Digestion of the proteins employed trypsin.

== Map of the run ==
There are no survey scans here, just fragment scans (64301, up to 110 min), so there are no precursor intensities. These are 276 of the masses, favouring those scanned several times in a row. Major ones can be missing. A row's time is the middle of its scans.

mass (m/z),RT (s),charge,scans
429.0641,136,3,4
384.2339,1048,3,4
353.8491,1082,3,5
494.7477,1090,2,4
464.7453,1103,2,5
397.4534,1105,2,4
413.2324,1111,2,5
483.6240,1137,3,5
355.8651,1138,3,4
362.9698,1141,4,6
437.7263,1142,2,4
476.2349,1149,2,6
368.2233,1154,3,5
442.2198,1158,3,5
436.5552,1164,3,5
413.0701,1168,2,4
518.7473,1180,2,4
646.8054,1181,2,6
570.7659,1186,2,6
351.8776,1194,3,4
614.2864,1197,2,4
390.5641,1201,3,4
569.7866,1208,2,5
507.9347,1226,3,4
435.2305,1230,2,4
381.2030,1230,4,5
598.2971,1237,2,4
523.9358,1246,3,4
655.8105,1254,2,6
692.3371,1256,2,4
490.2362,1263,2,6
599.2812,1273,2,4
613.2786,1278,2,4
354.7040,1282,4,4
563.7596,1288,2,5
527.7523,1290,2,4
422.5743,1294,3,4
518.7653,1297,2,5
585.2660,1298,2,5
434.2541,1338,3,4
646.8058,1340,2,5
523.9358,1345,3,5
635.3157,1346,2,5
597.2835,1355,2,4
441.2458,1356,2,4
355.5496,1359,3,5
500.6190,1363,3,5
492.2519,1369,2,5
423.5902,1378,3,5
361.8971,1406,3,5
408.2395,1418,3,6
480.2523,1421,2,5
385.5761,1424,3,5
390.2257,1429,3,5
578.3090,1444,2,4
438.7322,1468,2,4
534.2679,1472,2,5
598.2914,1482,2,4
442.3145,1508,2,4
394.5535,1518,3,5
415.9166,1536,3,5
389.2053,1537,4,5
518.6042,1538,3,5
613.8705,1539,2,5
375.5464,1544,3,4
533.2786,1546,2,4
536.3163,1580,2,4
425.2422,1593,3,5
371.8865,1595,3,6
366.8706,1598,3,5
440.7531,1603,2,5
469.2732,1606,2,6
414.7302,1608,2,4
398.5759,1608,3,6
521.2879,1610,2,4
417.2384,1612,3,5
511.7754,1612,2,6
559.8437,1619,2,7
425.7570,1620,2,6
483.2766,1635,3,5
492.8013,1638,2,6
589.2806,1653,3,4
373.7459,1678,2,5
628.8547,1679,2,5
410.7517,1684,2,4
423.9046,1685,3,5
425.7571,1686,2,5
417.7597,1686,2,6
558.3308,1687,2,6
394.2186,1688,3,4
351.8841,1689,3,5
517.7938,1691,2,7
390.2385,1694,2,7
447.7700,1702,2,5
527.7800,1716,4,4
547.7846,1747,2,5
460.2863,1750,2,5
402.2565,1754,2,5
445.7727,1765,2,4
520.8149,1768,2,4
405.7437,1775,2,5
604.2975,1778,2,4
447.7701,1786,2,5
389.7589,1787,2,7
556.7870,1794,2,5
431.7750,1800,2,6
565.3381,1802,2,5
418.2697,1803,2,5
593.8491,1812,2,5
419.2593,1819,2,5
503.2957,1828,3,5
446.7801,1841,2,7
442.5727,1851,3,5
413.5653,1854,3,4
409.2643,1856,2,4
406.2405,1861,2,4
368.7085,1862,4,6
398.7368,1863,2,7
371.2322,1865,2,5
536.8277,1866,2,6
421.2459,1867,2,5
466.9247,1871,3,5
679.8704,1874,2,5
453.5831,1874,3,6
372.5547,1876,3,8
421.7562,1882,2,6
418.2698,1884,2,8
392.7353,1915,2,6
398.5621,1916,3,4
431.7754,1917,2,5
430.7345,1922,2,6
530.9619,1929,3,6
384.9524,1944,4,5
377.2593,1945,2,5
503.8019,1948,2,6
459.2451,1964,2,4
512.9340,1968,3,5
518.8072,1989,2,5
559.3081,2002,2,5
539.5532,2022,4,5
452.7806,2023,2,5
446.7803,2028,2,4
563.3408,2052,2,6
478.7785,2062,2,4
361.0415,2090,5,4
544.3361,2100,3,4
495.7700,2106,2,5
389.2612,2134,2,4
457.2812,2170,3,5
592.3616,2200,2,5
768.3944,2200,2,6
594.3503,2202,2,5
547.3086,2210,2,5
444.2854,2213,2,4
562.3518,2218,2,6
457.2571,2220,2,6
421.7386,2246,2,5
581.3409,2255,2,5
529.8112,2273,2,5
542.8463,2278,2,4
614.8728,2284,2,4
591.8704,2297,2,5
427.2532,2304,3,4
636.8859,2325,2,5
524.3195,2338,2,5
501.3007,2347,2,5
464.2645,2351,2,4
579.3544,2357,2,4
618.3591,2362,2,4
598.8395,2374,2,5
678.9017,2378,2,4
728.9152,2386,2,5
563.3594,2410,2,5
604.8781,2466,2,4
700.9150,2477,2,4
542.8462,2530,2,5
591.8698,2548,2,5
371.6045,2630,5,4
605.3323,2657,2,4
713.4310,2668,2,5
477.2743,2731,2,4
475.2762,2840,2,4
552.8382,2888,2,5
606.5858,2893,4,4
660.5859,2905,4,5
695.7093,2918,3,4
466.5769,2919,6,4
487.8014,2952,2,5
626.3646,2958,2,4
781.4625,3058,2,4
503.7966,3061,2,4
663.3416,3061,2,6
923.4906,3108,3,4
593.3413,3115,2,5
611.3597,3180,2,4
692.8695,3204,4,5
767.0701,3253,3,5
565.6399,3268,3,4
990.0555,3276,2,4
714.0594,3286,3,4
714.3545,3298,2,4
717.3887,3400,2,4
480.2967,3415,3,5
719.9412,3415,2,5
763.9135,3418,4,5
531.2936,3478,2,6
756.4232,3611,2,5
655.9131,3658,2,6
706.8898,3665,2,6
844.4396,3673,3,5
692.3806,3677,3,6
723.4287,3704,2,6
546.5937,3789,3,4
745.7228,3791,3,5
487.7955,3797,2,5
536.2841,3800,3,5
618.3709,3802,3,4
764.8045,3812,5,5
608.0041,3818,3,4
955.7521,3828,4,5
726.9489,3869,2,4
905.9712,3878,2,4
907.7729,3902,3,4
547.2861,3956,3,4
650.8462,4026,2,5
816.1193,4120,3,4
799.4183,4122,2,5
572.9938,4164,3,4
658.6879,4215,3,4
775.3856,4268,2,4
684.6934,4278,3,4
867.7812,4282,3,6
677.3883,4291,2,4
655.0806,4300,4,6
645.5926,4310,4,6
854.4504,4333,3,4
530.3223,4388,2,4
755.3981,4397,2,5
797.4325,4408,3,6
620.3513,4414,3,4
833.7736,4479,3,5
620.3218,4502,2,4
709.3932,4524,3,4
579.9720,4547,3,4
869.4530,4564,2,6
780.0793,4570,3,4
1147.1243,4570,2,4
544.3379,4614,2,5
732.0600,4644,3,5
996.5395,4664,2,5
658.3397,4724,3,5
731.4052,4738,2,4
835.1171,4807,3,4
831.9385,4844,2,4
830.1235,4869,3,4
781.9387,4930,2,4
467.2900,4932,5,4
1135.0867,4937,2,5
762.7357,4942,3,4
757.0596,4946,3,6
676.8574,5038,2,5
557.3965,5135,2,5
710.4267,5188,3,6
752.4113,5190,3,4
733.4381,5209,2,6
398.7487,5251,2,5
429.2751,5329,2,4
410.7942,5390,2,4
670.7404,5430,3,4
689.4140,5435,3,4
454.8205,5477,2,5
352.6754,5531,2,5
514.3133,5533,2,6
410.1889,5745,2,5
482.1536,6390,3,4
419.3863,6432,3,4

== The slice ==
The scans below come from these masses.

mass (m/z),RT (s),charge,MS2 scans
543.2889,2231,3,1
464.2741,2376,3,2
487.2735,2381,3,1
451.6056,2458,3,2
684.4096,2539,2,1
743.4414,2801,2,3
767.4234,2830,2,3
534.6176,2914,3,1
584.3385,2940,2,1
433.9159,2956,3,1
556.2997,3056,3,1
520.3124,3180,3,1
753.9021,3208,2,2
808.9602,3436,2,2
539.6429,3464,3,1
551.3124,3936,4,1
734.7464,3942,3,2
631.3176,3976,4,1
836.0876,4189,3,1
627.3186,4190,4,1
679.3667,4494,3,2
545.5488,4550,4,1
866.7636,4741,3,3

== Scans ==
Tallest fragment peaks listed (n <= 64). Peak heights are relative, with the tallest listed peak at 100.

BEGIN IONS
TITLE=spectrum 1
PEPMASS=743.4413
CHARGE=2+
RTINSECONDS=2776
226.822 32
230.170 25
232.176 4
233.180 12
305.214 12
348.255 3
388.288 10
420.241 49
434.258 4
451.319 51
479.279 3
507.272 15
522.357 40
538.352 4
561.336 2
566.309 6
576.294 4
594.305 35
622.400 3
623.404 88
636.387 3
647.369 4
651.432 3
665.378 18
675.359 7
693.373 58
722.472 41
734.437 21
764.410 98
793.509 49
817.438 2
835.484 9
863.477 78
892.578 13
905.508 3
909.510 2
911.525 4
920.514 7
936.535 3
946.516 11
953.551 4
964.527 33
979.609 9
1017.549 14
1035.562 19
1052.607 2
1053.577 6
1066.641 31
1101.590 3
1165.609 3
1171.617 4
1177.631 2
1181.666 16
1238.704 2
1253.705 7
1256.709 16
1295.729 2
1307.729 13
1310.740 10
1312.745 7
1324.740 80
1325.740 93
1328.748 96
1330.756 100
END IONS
Leading candidate: (tmtpro)-DSSVAVTAK(tmtpro) - 0.99
Peak annotations: 451.32 y1+ | 522.36 y2+ | 623.40 y3+ | 722.47 y4+ | 793.51 y5+ | 892.58 y6+ | 979.61 y7+ | 1066.64 y8+ | 420.24 b1+ | 507.27 b2+ | 594.31 b3+ | 693.37 b4+ | 764.41 b5+ | 863.48 b6+ | 964.53 b7+ | 1035.56 b8+ | 576.29 b3-H2O+ | 675.36 b4-H2O+ | 946.52 b7-H2O+ | 1017.55 b8-H2O+ | 479.28 a2+ | 566.31 a3+ | 665.38 a4+ | 835.48 a6+ | 936.54 a7+ | 734.44 parent-H2O++ | 305.21 whole tag

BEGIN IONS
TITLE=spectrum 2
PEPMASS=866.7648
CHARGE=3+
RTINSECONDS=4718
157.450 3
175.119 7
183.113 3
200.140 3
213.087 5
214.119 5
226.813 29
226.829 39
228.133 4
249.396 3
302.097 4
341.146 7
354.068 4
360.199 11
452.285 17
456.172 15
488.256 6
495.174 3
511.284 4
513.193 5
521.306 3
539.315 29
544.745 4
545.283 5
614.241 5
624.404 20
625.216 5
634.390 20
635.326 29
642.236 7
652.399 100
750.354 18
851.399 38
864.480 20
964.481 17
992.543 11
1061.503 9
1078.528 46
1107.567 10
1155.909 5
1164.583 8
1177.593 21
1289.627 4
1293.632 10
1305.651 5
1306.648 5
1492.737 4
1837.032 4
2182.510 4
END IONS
Leading candidate: (tmtpro)-FSLPDQDGEQVNLTDFQGQR - 0.99
Peak annotations: 175.12 y1+ | 360.20 y3+ | 488.26 y4+ | 635.33 y5+ | 750.35 y6+ | 851.40 y7+ | 964.48 y8+ | 1078.53 y9+ | 1177.59 y10+ | 1305.65 y11+ | 452.29 b1+ | 539.32 b2+ | 652.40 b3+ | 864.48 b5+ | 992.54 b6+ | 1107.57 b7+ | 1164.58 b8+ | 1293.63 b9+ | 1061.50 y9-NH3+ | 521.31 b2-H2O+ | 634.39 b3-H2O+ | 624.40 a3+ | 200.14 int QV-CO | 213.09 int PD | 214.12 int VN | 228.13 int QV | 302.10 int DGE | 341.15 int PDQ | 456.17 int PDQD | 513.19 int PDQDG | 642.24 int PDQDGE | 1306.65 y11+ M+1

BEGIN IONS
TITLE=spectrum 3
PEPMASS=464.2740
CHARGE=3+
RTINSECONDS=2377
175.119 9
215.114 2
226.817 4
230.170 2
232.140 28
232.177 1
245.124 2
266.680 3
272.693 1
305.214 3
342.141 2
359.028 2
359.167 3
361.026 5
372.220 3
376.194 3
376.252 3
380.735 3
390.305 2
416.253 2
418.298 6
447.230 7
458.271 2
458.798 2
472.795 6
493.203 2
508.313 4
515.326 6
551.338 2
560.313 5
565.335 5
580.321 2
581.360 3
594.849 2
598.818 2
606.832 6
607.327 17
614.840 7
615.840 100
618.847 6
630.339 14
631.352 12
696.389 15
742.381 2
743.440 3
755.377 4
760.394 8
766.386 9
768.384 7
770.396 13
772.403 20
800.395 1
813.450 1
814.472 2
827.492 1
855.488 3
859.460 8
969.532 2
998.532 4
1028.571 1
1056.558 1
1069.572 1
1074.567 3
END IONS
Leading candidate: (tmtpro)-ARVEALANSR - 0.99
Peak annotations: 175.12 y1+ | 376.19 y3+ | 447.23 y4+ | 560.31 y5+ | 631.35 y6+ | 760.39 y7+ | 859.46 y8+ | 376.25 b1+ | 266.68 b2++ | 380.74 b4++ | 416.25 b5++ | 472.80 b6++ | 508.31 b7++ | 565.34 b8++ | 245.12 y2-NH3+ | 359.17 y3-NH3+ | 215.11 y4-H2O++ | 742.38 y7-H2O+ | 998.53 y9-NH3+ | 515.33 b2-NH3+ | 743.44 b4-NH3+ | 372.22 b4-NH3++ | 814.47 b5-NH3+ | 458.27 parent-H2O+++ | 305.21 whole tag

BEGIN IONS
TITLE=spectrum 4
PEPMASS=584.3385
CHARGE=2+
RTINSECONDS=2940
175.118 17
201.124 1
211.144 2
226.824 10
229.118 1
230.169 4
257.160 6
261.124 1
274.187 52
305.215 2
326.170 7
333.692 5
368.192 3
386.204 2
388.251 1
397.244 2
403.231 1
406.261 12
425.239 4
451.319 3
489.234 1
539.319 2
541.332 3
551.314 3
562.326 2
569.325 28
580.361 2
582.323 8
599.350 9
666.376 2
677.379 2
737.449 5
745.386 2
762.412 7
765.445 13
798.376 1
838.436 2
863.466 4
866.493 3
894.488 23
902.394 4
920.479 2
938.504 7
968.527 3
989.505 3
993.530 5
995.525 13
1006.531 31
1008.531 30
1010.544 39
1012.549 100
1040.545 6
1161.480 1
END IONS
Leading candidate: (tmtpro)-TYPVEVR - 0.99
Peak annotations: 175.12 y1+ | 274.19 y2+ | 403.23 y3+ | 599.35 y5+ | 762.41 y6+ | 406.26 b1+ | 569.33 b2+ | 666.38 b3+ | 765.45 b4+ | 894.49 b5+ | 257.16 y2-NH3+ | 386.20 y3-NH3+ | 582.32 y5-NH3+ | 745.39 y6-NH3+ | 551.31 b2-H2O+ | 541.33 a2+ | 737.45 a4+ | 866.49 a5+ | 326.17 int PVE | 425.24 int PVEV | 489.23 int YPVE | 305.22 whole tag

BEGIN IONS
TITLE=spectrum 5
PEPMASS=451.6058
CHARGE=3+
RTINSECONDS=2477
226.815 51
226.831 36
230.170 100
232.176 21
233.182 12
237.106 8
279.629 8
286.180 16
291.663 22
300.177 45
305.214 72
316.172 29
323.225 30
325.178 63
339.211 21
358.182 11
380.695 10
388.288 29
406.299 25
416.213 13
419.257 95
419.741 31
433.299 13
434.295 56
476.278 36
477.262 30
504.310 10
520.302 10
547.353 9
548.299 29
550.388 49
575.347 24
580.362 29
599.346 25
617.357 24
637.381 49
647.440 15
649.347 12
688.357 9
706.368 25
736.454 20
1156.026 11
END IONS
Leading candidate: (tmtpro)-N(deam)GATGPVK(tmtpro) - 0.35
Peak annotations: 550.39 y2+ | 647.44 y3+ | 477.26 b2+ | 548.30 b3+ | 649.35 b4+ | 706.37 b5+ | 434.30 y1-NH3+ | 688.36 b5-H2O+ | 520.30 a3+ | 305.21 whole tag

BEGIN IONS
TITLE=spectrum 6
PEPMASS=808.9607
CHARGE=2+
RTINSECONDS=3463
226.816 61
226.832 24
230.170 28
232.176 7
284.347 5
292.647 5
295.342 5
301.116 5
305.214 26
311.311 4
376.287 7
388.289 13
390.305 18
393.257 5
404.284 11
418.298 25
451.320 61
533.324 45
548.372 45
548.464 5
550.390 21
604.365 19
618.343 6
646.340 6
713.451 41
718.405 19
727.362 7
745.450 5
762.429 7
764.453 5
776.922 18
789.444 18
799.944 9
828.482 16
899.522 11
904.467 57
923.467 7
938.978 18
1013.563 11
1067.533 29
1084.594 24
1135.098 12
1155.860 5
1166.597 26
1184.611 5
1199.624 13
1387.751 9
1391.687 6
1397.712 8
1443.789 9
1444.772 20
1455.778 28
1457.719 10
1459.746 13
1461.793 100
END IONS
Leading candidate: (tmtpro)-IDANADYVK(tmtpro) - 0.99
Peak annotations: 451.32 y1+ | 550.39 y2+ | 713.45 y3+ | 828.48 y4+ | 899.52 y5+ | 1013.56 y6+ | 1084.59 y7+ | 1199.62 y8+ | 418.30 b1+ | 533.32 b2+ | 604.37 b3+ | 718.41 b4+ | 789.44 b5+ | 904.47 b6+ | 1067.53 b7+ | 1166.60 b8+ | 390.31 a1+ | 799.94 parent-H2O++ | 301.12 int DAN | 305.21 whole tag

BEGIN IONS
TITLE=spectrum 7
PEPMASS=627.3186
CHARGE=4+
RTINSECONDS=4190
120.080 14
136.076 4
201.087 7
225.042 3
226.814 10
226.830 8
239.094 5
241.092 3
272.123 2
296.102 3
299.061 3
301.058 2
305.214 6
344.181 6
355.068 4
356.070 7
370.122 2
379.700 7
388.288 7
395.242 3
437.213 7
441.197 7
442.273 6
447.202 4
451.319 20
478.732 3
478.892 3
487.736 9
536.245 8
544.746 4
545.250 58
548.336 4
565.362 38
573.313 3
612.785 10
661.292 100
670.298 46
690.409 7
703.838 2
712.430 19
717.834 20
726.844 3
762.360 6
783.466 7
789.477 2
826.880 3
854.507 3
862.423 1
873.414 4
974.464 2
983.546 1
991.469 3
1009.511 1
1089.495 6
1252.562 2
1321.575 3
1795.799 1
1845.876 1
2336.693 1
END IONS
Leading candidate: (tmtpro)-HMNADTDYSIAEAAFNK(tmtpro) - 0.99
Peak annotations: 451.32 y1+ | 565.36 y2+ | 712.43 y3+ | 783.47 y4+ | 854.51 y5+ | 983.55 y6+ | 442.27 b1+ | 573.31 b2+ | 344.18 b3++ | 379.70 b4++ | 873.41 b5+ | 437.21 b5++ | 974.46 b6+ | 487.74 b6++ | 1089.50 b7+ | 545.25 b7++ | 1252.56 b8+ | 670.30 b9++ | 726.84 b10++ | 762.36 b11++ | 826.88 b12++ | 548.34 y2-NH3+ | 478.73 b6-H2O++ | 536.25 b7-H2O++ | 1321.58 b9-H2O+ | 661.29 b9-H2O++ | 717.83 b10-H2O++ | 201.09 int AE | 272.12 int AEA | 120.08 imm F | 136.08 imm Y | 305.21 whole tag

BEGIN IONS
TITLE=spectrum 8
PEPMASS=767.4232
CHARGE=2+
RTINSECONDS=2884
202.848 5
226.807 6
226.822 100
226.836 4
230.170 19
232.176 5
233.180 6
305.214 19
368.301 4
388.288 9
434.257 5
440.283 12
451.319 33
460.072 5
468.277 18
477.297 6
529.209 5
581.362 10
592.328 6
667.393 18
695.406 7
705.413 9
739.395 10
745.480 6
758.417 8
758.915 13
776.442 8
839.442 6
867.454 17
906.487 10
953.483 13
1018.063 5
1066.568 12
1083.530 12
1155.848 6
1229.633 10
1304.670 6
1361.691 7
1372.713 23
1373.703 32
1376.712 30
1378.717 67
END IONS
Leading candidate: (tmtpro)-YINGDTDK(tmtpro) - 0.98
Peak annotations: 451.32 y1+ | 667.39 y3+ | 839.44 y5+ | 953.48 y6+ | 1066.57 y7+ | 468.28 b1+ | 581.36 b2+ | 695.41 b3+ | 867.45 b5+ | 1083.53 b7+ | 440.28 a1+ | 758.42 parent-H2O++ | 758.92 parent-NH3++ | 305.21 whole tag

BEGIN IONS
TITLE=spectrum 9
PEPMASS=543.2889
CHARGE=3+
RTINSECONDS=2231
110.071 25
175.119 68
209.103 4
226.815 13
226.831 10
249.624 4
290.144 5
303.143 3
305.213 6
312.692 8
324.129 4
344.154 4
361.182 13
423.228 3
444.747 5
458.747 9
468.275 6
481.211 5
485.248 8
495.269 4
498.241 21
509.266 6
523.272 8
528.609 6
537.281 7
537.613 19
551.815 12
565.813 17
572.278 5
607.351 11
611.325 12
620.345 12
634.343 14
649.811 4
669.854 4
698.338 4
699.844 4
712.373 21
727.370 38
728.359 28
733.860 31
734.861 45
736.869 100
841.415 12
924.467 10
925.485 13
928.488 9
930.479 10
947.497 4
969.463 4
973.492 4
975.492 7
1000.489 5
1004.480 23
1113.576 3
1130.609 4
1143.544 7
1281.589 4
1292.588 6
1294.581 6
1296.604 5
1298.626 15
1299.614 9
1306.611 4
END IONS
Leading candidate: (tmtpro)-YRYETLHADR - 0.99
Peak annotations: 175.12 y1+ | 290.14 y2+ | 361.18 y3+ | 498.24 y4+ | 249.62 y4++ | 611.33 y5+ | 712.37 y6+ | 841.42 y7+ | 1004.48 y8+ | 468.28 b1+ | 312.69 b2++ | 458.75 b4++ | 509.27 b5++ | 1130.61 b6+ | 565.81 b6++ | 634.34 b7++ | 669.85 b8++ | 727.37 b9++ | 344.15 y3-NH3+ | 481.21 y4-NH3+ | 1143.54 y9-NH3+ | 572.28 y9-NH3++ | 607.35 b2-NH3+ | 1000.49 b5-NH3+ | 1113.58 b6-NH3+ | 537.28 parent-H2O+++ | 537.61 parent-NH3+++ | 209.10 int HA | 324.13 int HAD | 110.07 imm H | 305.21 whole tag

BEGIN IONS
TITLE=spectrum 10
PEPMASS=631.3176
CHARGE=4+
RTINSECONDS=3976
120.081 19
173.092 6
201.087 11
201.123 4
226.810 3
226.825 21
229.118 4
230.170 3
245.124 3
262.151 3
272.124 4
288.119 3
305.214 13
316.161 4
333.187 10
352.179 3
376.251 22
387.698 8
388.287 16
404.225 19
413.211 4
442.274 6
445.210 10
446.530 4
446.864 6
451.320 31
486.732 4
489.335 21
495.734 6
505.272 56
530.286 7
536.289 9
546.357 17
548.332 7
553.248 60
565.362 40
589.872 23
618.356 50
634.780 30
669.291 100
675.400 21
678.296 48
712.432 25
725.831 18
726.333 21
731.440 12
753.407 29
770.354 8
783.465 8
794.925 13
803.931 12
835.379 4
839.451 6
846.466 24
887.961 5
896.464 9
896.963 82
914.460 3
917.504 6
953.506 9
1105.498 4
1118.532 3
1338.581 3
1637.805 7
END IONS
Compared with scan 7, this peptide measures about 16.00 Da heavier. Shared peaks include scan 7's b1+, y1+, y2+, y3+ and y4+. Shifted by that mass, divided by the ion's charge: that scan's b3++ to 352.18, b4++ to 387.70, b5++ to 445.21, b6++ to 495.73, b7+ to 1105.50.
Leading candidate: (tmtpro)-HM(ox)NADTDYSIAEAAFNK(tmtpro) - 0.99
Peak annotations: 451.32 y1+ | 565.36 y2+ | 712.43 y3+ | 783.47 y4+ | 442.27 b1+ | 352.18 b3++ | 387.70 b4++ | 445.21 b5++ | 495.73 b6++ | 1105.50 b7+ | 553.25 b7++ | 634.78 b8++ | 678.30 b9++ | 770.35 b11++ | 548.33 y2-NH3+ | 486.73 b6-H2O++ | 669.29 b9-H2O++ | 725.83 b10-H2O++ | 173.09 int AE-CO | 201.09 int AE | 201.12 int SI | 272.12 int AEA | 288.12 int ADT | 120.08 imm F | 305.21 whole tag | 726.33 b10-H2O++ M+1

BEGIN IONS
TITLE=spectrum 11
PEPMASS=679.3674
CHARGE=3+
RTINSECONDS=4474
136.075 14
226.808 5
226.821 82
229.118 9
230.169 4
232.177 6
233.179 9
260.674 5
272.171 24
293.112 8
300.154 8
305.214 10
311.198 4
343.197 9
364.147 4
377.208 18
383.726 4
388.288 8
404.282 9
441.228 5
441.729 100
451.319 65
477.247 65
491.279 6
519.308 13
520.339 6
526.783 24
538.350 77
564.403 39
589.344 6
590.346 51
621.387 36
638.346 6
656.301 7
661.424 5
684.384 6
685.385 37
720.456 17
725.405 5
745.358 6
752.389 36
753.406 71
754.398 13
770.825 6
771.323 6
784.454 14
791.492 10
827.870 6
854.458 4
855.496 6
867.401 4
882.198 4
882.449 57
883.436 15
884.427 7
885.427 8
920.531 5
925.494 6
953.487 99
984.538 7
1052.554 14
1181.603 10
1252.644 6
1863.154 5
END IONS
Leading candidate: (tmtpro)-VDAYEAVEAVM(ox)SK(tmtpro) - 0.99
Peak annotations: 451.32 y1+ | 538.35 y2+ | 685.39 y3+ | 343.20 y3++ | 784.45 y4+ | 855.50 y5+ | 984.54 y6+ | 404.28 b1+ | 519.31 b2+ | 590.35 b3+ | 753.41 b4+ | 882.45 b5+ | 953.49 b6+ | 1052.55 b7+ | 1181.60 b8+ | 1252.64 b9+ | 520.34 y2-H2O+ | 260.67 y2-H2O++ | 621.39 y3-CH4SO+ | 311.20 y3-CH4SO++ | 720.46 y4-CH4SO+ | 383.73 y4-H2O++ | 791.49 y5-CH4SO+ | 920.53 y6-CH4SO+ | 854.46 a5+ | 925.49 a6+ | 229.12 int VE | 293.11 int YE | 300.15 int EAV | 364.15 int AYE | 136.08 imm Y | 305.21 whole tag

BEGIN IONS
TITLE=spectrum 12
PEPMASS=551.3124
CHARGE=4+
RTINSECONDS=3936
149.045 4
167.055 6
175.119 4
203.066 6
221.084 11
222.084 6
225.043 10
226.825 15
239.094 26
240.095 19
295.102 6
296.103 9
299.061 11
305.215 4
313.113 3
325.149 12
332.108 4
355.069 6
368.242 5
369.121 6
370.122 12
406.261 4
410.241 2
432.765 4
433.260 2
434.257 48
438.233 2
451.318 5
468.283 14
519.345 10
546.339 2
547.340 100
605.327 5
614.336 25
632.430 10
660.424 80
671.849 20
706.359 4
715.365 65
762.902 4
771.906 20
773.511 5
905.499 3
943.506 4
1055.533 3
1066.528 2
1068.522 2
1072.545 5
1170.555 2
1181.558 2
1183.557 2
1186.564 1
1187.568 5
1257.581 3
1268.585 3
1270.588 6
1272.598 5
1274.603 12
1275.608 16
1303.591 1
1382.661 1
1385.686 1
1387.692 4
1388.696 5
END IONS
Leading candidate: (tmtpro)-ELLLSDEYAEQK(tmtpro)R - 0.99
Peak annotations: 175.12 y1+ | 368.24 y3++ | 432.77 y4++ | 468.28 y5++ | 614.34 y7++ | 671.85 y8++ | 715.37 y9++ | 771.91 y10++ | 434.26 b1+ | 547.34 b2+ | 660.42 b3+ | 773.51 b4+ | 605.33 y7-H2O++ | 706.36 y9-H2O++ | 762.90 y10-H2O++ | 406.26 a1+ | 519.35 a2+ | 632.43 a3+ | 203.07 int SD | 332.11 int SDE | 305.22 whole tag

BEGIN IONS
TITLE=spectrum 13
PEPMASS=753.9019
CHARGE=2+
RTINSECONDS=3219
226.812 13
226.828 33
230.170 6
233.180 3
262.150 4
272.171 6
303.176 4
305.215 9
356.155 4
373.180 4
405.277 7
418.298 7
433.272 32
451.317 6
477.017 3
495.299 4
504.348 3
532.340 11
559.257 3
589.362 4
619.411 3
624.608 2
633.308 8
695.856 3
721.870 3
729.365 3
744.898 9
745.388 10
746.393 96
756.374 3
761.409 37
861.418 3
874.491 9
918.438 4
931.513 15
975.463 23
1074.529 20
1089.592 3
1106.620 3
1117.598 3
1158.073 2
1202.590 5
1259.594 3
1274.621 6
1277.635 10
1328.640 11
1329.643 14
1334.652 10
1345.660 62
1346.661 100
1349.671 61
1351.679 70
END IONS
Leading candidate: (tmtpro)-QVGGDIGWQSR - 0.99
Peak annotations: 262.15 y2+ | 633.31 y5+ | 746.39 y6+ | 861.42 y7+ | 918.44 y8+ | 975.46 y9+ | 1074.53 y10+ | 433.27 b1+ | 532.34 b2+ | 589.36 b3+ | 761.41 b5+ | 874.49 b6+ | 931.51 b7+ | 1117.60 b8+ | 373.18 y3-NH3+ | 559.26 y4-NH3+ | 729.37 y6-NH3+ | 405.28 a1+ | 504.35 a2+ | 1089.59 a8+ | 744.90 parent-H2O++ | 745.39 parent-NH3++ | 305.22 whole tag

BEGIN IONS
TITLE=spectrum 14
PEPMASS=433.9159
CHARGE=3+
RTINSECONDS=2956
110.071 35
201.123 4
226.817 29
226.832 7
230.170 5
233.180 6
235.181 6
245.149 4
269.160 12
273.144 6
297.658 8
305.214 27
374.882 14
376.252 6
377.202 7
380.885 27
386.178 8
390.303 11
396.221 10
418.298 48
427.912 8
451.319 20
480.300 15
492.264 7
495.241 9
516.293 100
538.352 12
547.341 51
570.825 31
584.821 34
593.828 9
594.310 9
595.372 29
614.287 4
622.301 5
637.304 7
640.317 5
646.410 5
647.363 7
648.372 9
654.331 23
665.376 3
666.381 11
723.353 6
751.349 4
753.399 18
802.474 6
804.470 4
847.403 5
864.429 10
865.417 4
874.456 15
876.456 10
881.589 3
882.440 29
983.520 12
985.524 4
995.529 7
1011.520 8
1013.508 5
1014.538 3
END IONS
Leading candidate: (tmtpro)-LEVNRDHL - 0.98
Peak annotations: 269.16 y2+ | 654.33 y5+ | 753.40 y6+ | 377.20 y6++ | 882.44 y7+ | 418.30 b1+ | 547.34 b2+ | 646.41 b3+ | 516.29 b6++ | 584.82 b7++ | 637.30 y5-NH3+ | 864.43 y7-H2O+ | 865.42 y7-NH3+ | 390.30 a1+ | 427.91 parent-H2O+++ | 386.18 int NRD | 110.07 imm H | 305.21 whole tag

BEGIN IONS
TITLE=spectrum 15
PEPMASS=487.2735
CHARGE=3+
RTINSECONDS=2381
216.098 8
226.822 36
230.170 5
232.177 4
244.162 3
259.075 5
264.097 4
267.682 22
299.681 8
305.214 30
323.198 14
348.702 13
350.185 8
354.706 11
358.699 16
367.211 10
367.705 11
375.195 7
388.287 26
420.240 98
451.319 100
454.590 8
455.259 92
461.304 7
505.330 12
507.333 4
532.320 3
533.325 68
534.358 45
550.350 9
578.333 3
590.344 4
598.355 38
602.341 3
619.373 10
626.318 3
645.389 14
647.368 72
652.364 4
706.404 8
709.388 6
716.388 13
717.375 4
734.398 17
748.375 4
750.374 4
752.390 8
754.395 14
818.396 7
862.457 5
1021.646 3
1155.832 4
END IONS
Leading candidate: (tmtpro)-DLNSQM(ox)K(tmtpro) - 0.99
Peak annotations: 451.32 y1+ | 598.36 y2+ | 299.68 y2++ | 420.24 b1+ | 533.33 b2+ | 647.37 b3+ | 734.40 b4+ | 862.46 b5+ | 534.36 y2-CH4SO+ | 267.68 y2-CH4SO++ | 709.39 y3-NH3+ | 716.39 b4-H2O+ | 717.38 b4-NH3+ | 505.33 a2+ | 619.37 a3+ | 706.40 a4+ | 216.10 int SQ | 305.21 whole tag

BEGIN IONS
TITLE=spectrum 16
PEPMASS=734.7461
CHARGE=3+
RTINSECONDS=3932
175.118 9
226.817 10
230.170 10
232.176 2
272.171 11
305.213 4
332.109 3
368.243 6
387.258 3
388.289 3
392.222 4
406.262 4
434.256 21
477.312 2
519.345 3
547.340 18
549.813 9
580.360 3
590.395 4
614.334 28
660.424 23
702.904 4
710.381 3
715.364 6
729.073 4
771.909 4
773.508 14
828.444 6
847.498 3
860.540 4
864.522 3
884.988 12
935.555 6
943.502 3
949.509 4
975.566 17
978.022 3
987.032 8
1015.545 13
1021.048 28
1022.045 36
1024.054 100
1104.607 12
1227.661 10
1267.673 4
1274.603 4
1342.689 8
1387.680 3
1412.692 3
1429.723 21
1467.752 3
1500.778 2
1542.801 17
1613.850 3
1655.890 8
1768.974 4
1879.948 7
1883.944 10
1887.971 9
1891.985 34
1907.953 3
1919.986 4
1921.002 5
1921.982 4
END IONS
Same neutral mass as scan 12, in a different charge state and at about the same time. Shared peaks include scan 12's b2+, b3+, b4+, y1+, y3++, y7++, y9++ and y10++.
Leading candidate: (tmtpro)-ELLLSDEYAEQK(tmtpro)R - 0.99
Peak annotations: 175.12 y1+ | 368.24 y3++ | 864.52 y4+ | 935.56 y5+ | 549.81 y6++ | 1227.66 y7+ | 614.33 y7++ | 1342.69 y8+ | 1429.72 y9+ | 715.36 y9++ | 1542.80 y10+ | 771.91 y10++ | 1655.89 y11+ | 828.44 y11++ | 1768.97 y12+ | 884.99 y12++ | 434.26 b1+ | 547.34 b2+ | 660.42 b3+ | 773.51 b4+ | 860.54 b5+ | 975.57 b6+ | 1104.61 b7+ | 1267.67 b8+ | 1467.75 b10+ | 590.40 y2-NH3+ | 847.50 y4-NH3+ | 1412.69 y9-NH3+ | 406.26 a1+ | 519.35 a2+ | 729.07 parent-NH3+++ | 332.11 int SDE | 305.21 whole tag

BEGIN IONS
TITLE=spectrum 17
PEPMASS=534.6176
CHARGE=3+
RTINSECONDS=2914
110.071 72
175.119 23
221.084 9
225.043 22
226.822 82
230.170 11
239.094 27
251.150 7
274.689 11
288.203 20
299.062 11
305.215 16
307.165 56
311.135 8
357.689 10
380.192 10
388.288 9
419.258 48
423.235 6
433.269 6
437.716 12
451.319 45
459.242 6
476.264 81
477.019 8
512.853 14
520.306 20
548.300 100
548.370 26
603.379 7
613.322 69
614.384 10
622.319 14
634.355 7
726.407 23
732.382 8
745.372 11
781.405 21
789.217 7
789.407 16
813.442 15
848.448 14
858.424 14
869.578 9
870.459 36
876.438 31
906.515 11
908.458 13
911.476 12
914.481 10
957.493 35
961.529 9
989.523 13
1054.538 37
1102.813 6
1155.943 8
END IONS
Leading candidate: (tmtpro)-NEPSGSLHGLMR - 0.99
Peak annotations: 175.12 y1+ | 476.26 y4+ | 613.32 y5+ | 307.17 y5++ | 726.41 y6+ | 813.44 y7+ | 870.46 y8+ | 957.49 y9+ | 1054.54 y10+ | 419.26 b1+ | 548.30 b2+ | 732.38 b4+ | 789.41 b5+ | 876.44 b6+ | 989.52 b7+ | 459.24 y4-NH3+ | 858.42 b6-H2O+ | 520.31 a2+ | 848.45 a6+ | 961.53 a7+ | 251.15 int LH | 110.07 imm H | 305.22 whole tag

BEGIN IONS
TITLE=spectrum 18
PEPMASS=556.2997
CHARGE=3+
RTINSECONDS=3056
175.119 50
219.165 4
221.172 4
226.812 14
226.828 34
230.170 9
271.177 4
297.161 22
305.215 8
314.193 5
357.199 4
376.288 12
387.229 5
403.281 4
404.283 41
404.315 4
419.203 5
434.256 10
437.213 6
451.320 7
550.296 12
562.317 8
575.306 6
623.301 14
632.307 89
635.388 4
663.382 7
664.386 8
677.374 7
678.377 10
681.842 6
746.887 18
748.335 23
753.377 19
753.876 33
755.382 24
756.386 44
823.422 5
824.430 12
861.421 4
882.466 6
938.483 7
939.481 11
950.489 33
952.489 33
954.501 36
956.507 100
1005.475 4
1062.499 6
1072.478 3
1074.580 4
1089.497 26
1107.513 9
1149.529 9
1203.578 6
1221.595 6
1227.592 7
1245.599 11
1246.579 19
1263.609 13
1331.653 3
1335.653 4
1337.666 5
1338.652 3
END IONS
Leading candidate: (tmtpro)-VPSGGSLGDRFDR - 0.75
Peak annotations: 175.12 y1+ | 437.21 y3+ | 297.16 y4++ | 1263.61 y12+ | 632.31 y12++ | 404.28 b1+ | 1074.58 b9+ | 746.89 b12++ | 419.20 y3-H2O+ | 575.31 y4-H2O+ | 748.34 y6-NH3+ | 861.42 y7-NH3+ | 1005.48 y9-NH3+ | 1062.50 y10-NH3+ | 1149.53 y11-NH3+ | 1245.60 y12-H2O+ | 1246.58 y12-NH3+ | 623.30 y12-H2O++ | 376.29 a1+ | 550.30 parent-H2O+++ | 305.22 whole tag

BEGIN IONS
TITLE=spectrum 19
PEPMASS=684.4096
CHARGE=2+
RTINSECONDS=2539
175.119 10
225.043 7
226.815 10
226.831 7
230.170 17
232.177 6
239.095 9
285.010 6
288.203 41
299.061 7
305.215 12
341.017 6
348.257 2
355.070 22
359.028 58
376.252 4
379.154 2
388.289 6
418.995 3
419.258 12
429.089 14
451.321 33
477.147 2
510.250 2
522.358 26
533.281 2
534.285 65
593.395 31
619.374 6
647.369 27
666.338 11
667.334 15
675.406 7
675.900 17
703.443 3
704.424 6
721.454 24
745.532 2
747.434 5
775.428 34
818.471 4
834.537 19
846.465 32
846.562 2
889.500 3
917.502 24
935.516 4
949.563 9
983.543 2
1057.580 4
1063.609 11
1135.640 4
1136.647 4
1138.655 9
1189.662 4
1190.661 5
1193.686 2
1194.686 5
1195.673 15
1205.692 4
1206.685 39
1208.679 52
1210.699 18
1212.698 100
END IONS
Leading candidate: (tmtpro)-NDIQAAK(tmtpro) - 0.99
Peak annotations: 451.32 y1+ | 522.36 y2+ | 593.40 y3+ | 721.45 y4+ | 834.54 y5+ | 949.56 y6+ | 419.26 b1+ | 534.29 b2+ | 647.37 b3+ | 775.43 b4+ | 846.47 b5+ | 917.50 b6+ | 703.44 y4-H2O+ | 704.42 y4-NH3+ | 619.37 a3+ | 747.43 a4+ | 818.47 a5+ | 675.41 parent-H2O++ | 675.90 parent-NH3++ | 305.22 whole tag

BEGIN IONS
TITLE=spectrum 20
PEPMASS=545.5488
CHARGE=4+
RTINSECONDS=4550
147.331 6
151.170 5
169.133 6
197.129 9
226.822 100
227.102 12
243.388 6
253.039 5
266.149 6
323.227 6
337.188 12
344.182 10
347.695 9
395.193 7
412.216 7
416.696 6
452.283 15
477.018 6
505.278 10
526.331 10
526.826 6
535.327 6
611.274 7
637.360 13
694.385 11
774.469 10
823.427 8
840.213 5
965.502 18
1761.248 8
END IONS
Leading candidate: (tmtpro)-FGQGEAAPVVAPAPAPAPEV - 0.90
Peak annotations: 344.18 y3+ | 452.28 b1+ | 637.36 b3+ | 694.39 b4+ | 823.43 b5+ | 965.50 b7+ | 266.15 int PAP | 337.19 int APAP | 395.19 int PAPE | 505.28 int PAPAPA | 535.33 int PVVAPA

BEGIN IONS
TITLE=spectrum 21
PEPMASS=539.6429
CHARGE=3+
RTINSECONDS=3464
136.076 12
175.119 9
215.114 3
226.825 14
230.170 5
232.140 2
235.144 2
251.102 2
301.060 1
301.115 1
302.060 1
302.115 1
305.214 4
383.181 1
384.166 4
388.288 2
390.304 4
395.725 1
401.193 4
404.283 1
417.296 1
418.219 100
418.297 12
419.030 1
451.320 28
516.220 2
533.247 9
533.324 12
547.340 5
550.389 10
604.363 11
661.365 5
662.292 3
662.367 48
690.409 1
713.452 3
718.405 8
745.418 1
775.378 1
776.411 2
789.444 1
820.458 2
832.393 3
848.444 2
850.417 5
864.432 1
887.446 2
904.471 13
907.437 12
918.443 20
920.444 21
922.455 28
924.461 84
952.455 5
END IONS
The same neutral mass as scan 6, in a different charge state and at about the same time. Recurring here: that scan's b2+, b3+, b4+, b5+, b6+, y1+, y2+ and y3+.
Leading candidate: (tmtpro)-IDANADYVK(tmtpro) - 0.99
Peak annotations: 451.32 y1+ | 550.39 y2+ | 713.45 y3+ | 418.30 b1+ | 533.32 b2+ | 604.36 b3+ | 718.41 b4+ | 789.44 b5+ | 904.47 b6+ | 887.45 b6-NH3+ | 390.30 a1+ | 690.41 a4+ | 301.12 int DAN | 136.08 imm Y | 305.21 whole tag

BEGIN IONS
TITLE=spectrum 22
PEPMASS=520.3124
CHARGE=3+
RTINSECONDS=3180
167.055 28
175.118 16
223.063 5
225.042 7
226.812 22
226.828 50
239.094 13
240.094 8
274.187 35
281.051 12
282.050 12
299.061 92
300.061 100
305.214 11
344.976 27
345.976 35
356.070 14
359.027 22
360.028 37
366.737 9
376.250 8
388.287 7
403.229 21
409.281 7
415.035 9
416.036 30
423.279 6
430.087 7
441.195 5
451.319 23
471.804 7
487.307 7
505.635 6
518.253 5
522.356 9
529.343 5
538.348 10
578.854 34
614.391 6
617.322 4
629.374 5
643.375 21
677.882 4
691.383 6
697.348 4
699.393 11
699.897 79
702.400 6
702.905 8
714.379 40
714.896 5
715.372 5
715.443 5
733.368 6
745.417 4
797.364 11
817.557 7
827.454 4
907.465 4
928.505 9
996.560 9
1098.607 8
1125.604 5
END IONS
Leading candidate: (tmtpro)-RAVTIPVDEVR - 0.99
Peak annotations: 175.12 y1+ | 274.19 y2+ | 403.23 y3+ | 518.25 y4+ | 617.32 y5+ | 714.38 y6+ | 827.45 y7+ | 928.51 y8+ | 1098.61 y10+ | 366.74 b4++ | 423.28 b5++ | 471.80 b6++ | 578.85 b8++ | 643.38 b9++ | 697.35 y6-NH3+ | 614.39 b3-NH3+ | 715.44 b4-NH3+ | 441.20 int PVDE | 305.21 whole tag

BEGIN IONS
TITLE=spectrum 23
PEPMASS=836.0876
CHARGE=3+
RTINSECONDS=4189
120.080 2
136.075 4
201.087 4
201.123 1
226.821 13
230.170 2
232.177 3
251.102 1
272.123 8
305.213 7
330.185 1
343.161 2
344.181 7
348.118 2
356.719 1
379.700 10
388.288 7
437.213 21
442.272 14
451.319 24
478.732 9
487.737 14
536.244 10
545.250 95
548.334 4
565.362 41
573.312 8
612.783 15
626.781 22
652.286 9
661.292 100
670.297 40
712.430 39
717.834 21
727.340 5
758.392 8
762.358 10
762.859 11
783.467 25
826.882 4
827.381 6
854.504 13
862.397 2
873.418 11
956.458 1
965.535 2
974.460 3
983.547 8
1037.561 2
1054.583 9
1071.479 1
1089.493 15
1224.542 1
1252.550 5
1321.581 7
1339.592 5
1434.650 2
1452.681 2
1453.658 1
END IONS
The same neutral mass as scan 7, at another charge and at about the same time. The peaks in common include scan 7's b11++, b12++, y1+, y2+, y3+, y4+, y5+ and y6+.
Leading candidate: (tmtpro)-HMNADTDYSIAEAAFNK(tmtpro) - 0.99
Peak annotations: 451.32 y1+ | 565.36 y2+ | 712.43 y3+ | 356.72 y3++ | 783.47 y4+ | 854.50 y5+ | 983.55 y6+ | 1054.58 y7+ | 442.27 b1+ | 573.31 b2+ | 344.18 b3++ | 758.39 b4+ | 379.70 b4++ | 873.42 b5+ | 437.21 b5++ | 974.46 b6+ | 487.74 b6++ | 1089.49 b7+ | 545.25 b7++ | 1252.55 b8+ | 626.78 b8++ | 1339.59 b9+ | 670.30 b9++ | 1452.68 b10+ | 762.36 b11++ | 826.88 b12++ | 862.40 b13++ | 548.33 y2-NH3+ | 965.54 y6-H2O+ | 1037.56 y7-NH3+ | 956.46 b6-H2O+ | 478.73 b6-H2O++ | 1071.48 b7-H2O+ | 536.24 b7-H2O++ | 1321.58 b9-H2O+ | 661.29 b9-H2O++ | 1434.65 b10-H2O+ | 717.83 b10-H2O++ | 201.09 int AE | 201.12 int SI | 251.10 int YS | 272.12 int AEA | 343.16 int AEAA | 120.08 imm F | 136.08 imm Y | 305.21 whole tag | 762.86 b11++ M+1 | 827.38 b12++ M+1

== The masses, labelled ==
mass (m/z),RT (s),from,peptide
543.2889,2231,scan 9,(tmtpro)-YRYETLHADR
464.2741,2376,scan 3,(tmtpro)-ARVEALANSR
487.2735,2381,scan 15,(tmtpro)-DLNSQM(ox)K(tmtpro)
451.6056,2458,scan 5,(tmtpro)-N(deam)GATGPVK(tmtpro) (only a guess)
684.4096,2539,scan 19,(tmtpro)-NDIQAAK(tmtpro)
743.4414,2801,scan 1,(tmtpro)-DSSVAVTAK(tmtpro)
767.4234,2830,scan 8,(tmtpro)-YINGDTDK(tmtpro)
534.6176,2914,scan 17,(tmtpro)-NEPSGSLHGLMR
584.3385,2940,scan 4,(tmtpro)-TYPVEVR
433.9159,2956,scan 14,(tmtpro)-LEVNRDHL
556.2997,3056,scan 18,(tmtpro)-VPSGGSLGDRFDR (uncertain)
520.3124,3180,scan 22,(tmtpro)-RAVTIPVDEVR
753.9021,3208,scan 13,(tmtpro)-QVGGDIGWQSR
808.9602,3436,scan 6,(tmtpro)-IDANADYVK(tmtpro)
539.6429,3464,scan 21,(tmtpro)-IDANADYVK(tmtpro)
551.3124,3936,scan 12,(tmtpro)-ELLLSDEYAEQK(tmtpro)R
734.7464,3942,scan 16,(tmtpro)-ELLLSDEYAEQK(tmtpro)R
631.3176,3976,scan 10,(tmtpro)-HM(ox)NADTDYSIAEAAFNK(tmtpro)
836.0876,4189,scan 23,(tmtpro)-HMNADTDYSIAEAAFNK(tmtpro)
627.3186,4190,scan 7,(tmtpro)-HMNADTDYSIAEAAFNK(tmtpro)
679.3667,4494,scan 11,(tmtpro)-VDAYEAVEAVM(ox)SK(tmtpro)
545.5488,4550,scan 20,(tmtpro)-FGQGEAAPVVAPAPAPAPEV
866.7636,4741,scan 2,(tmtpro)-FSLPDQDGEQVNLTDFQGQR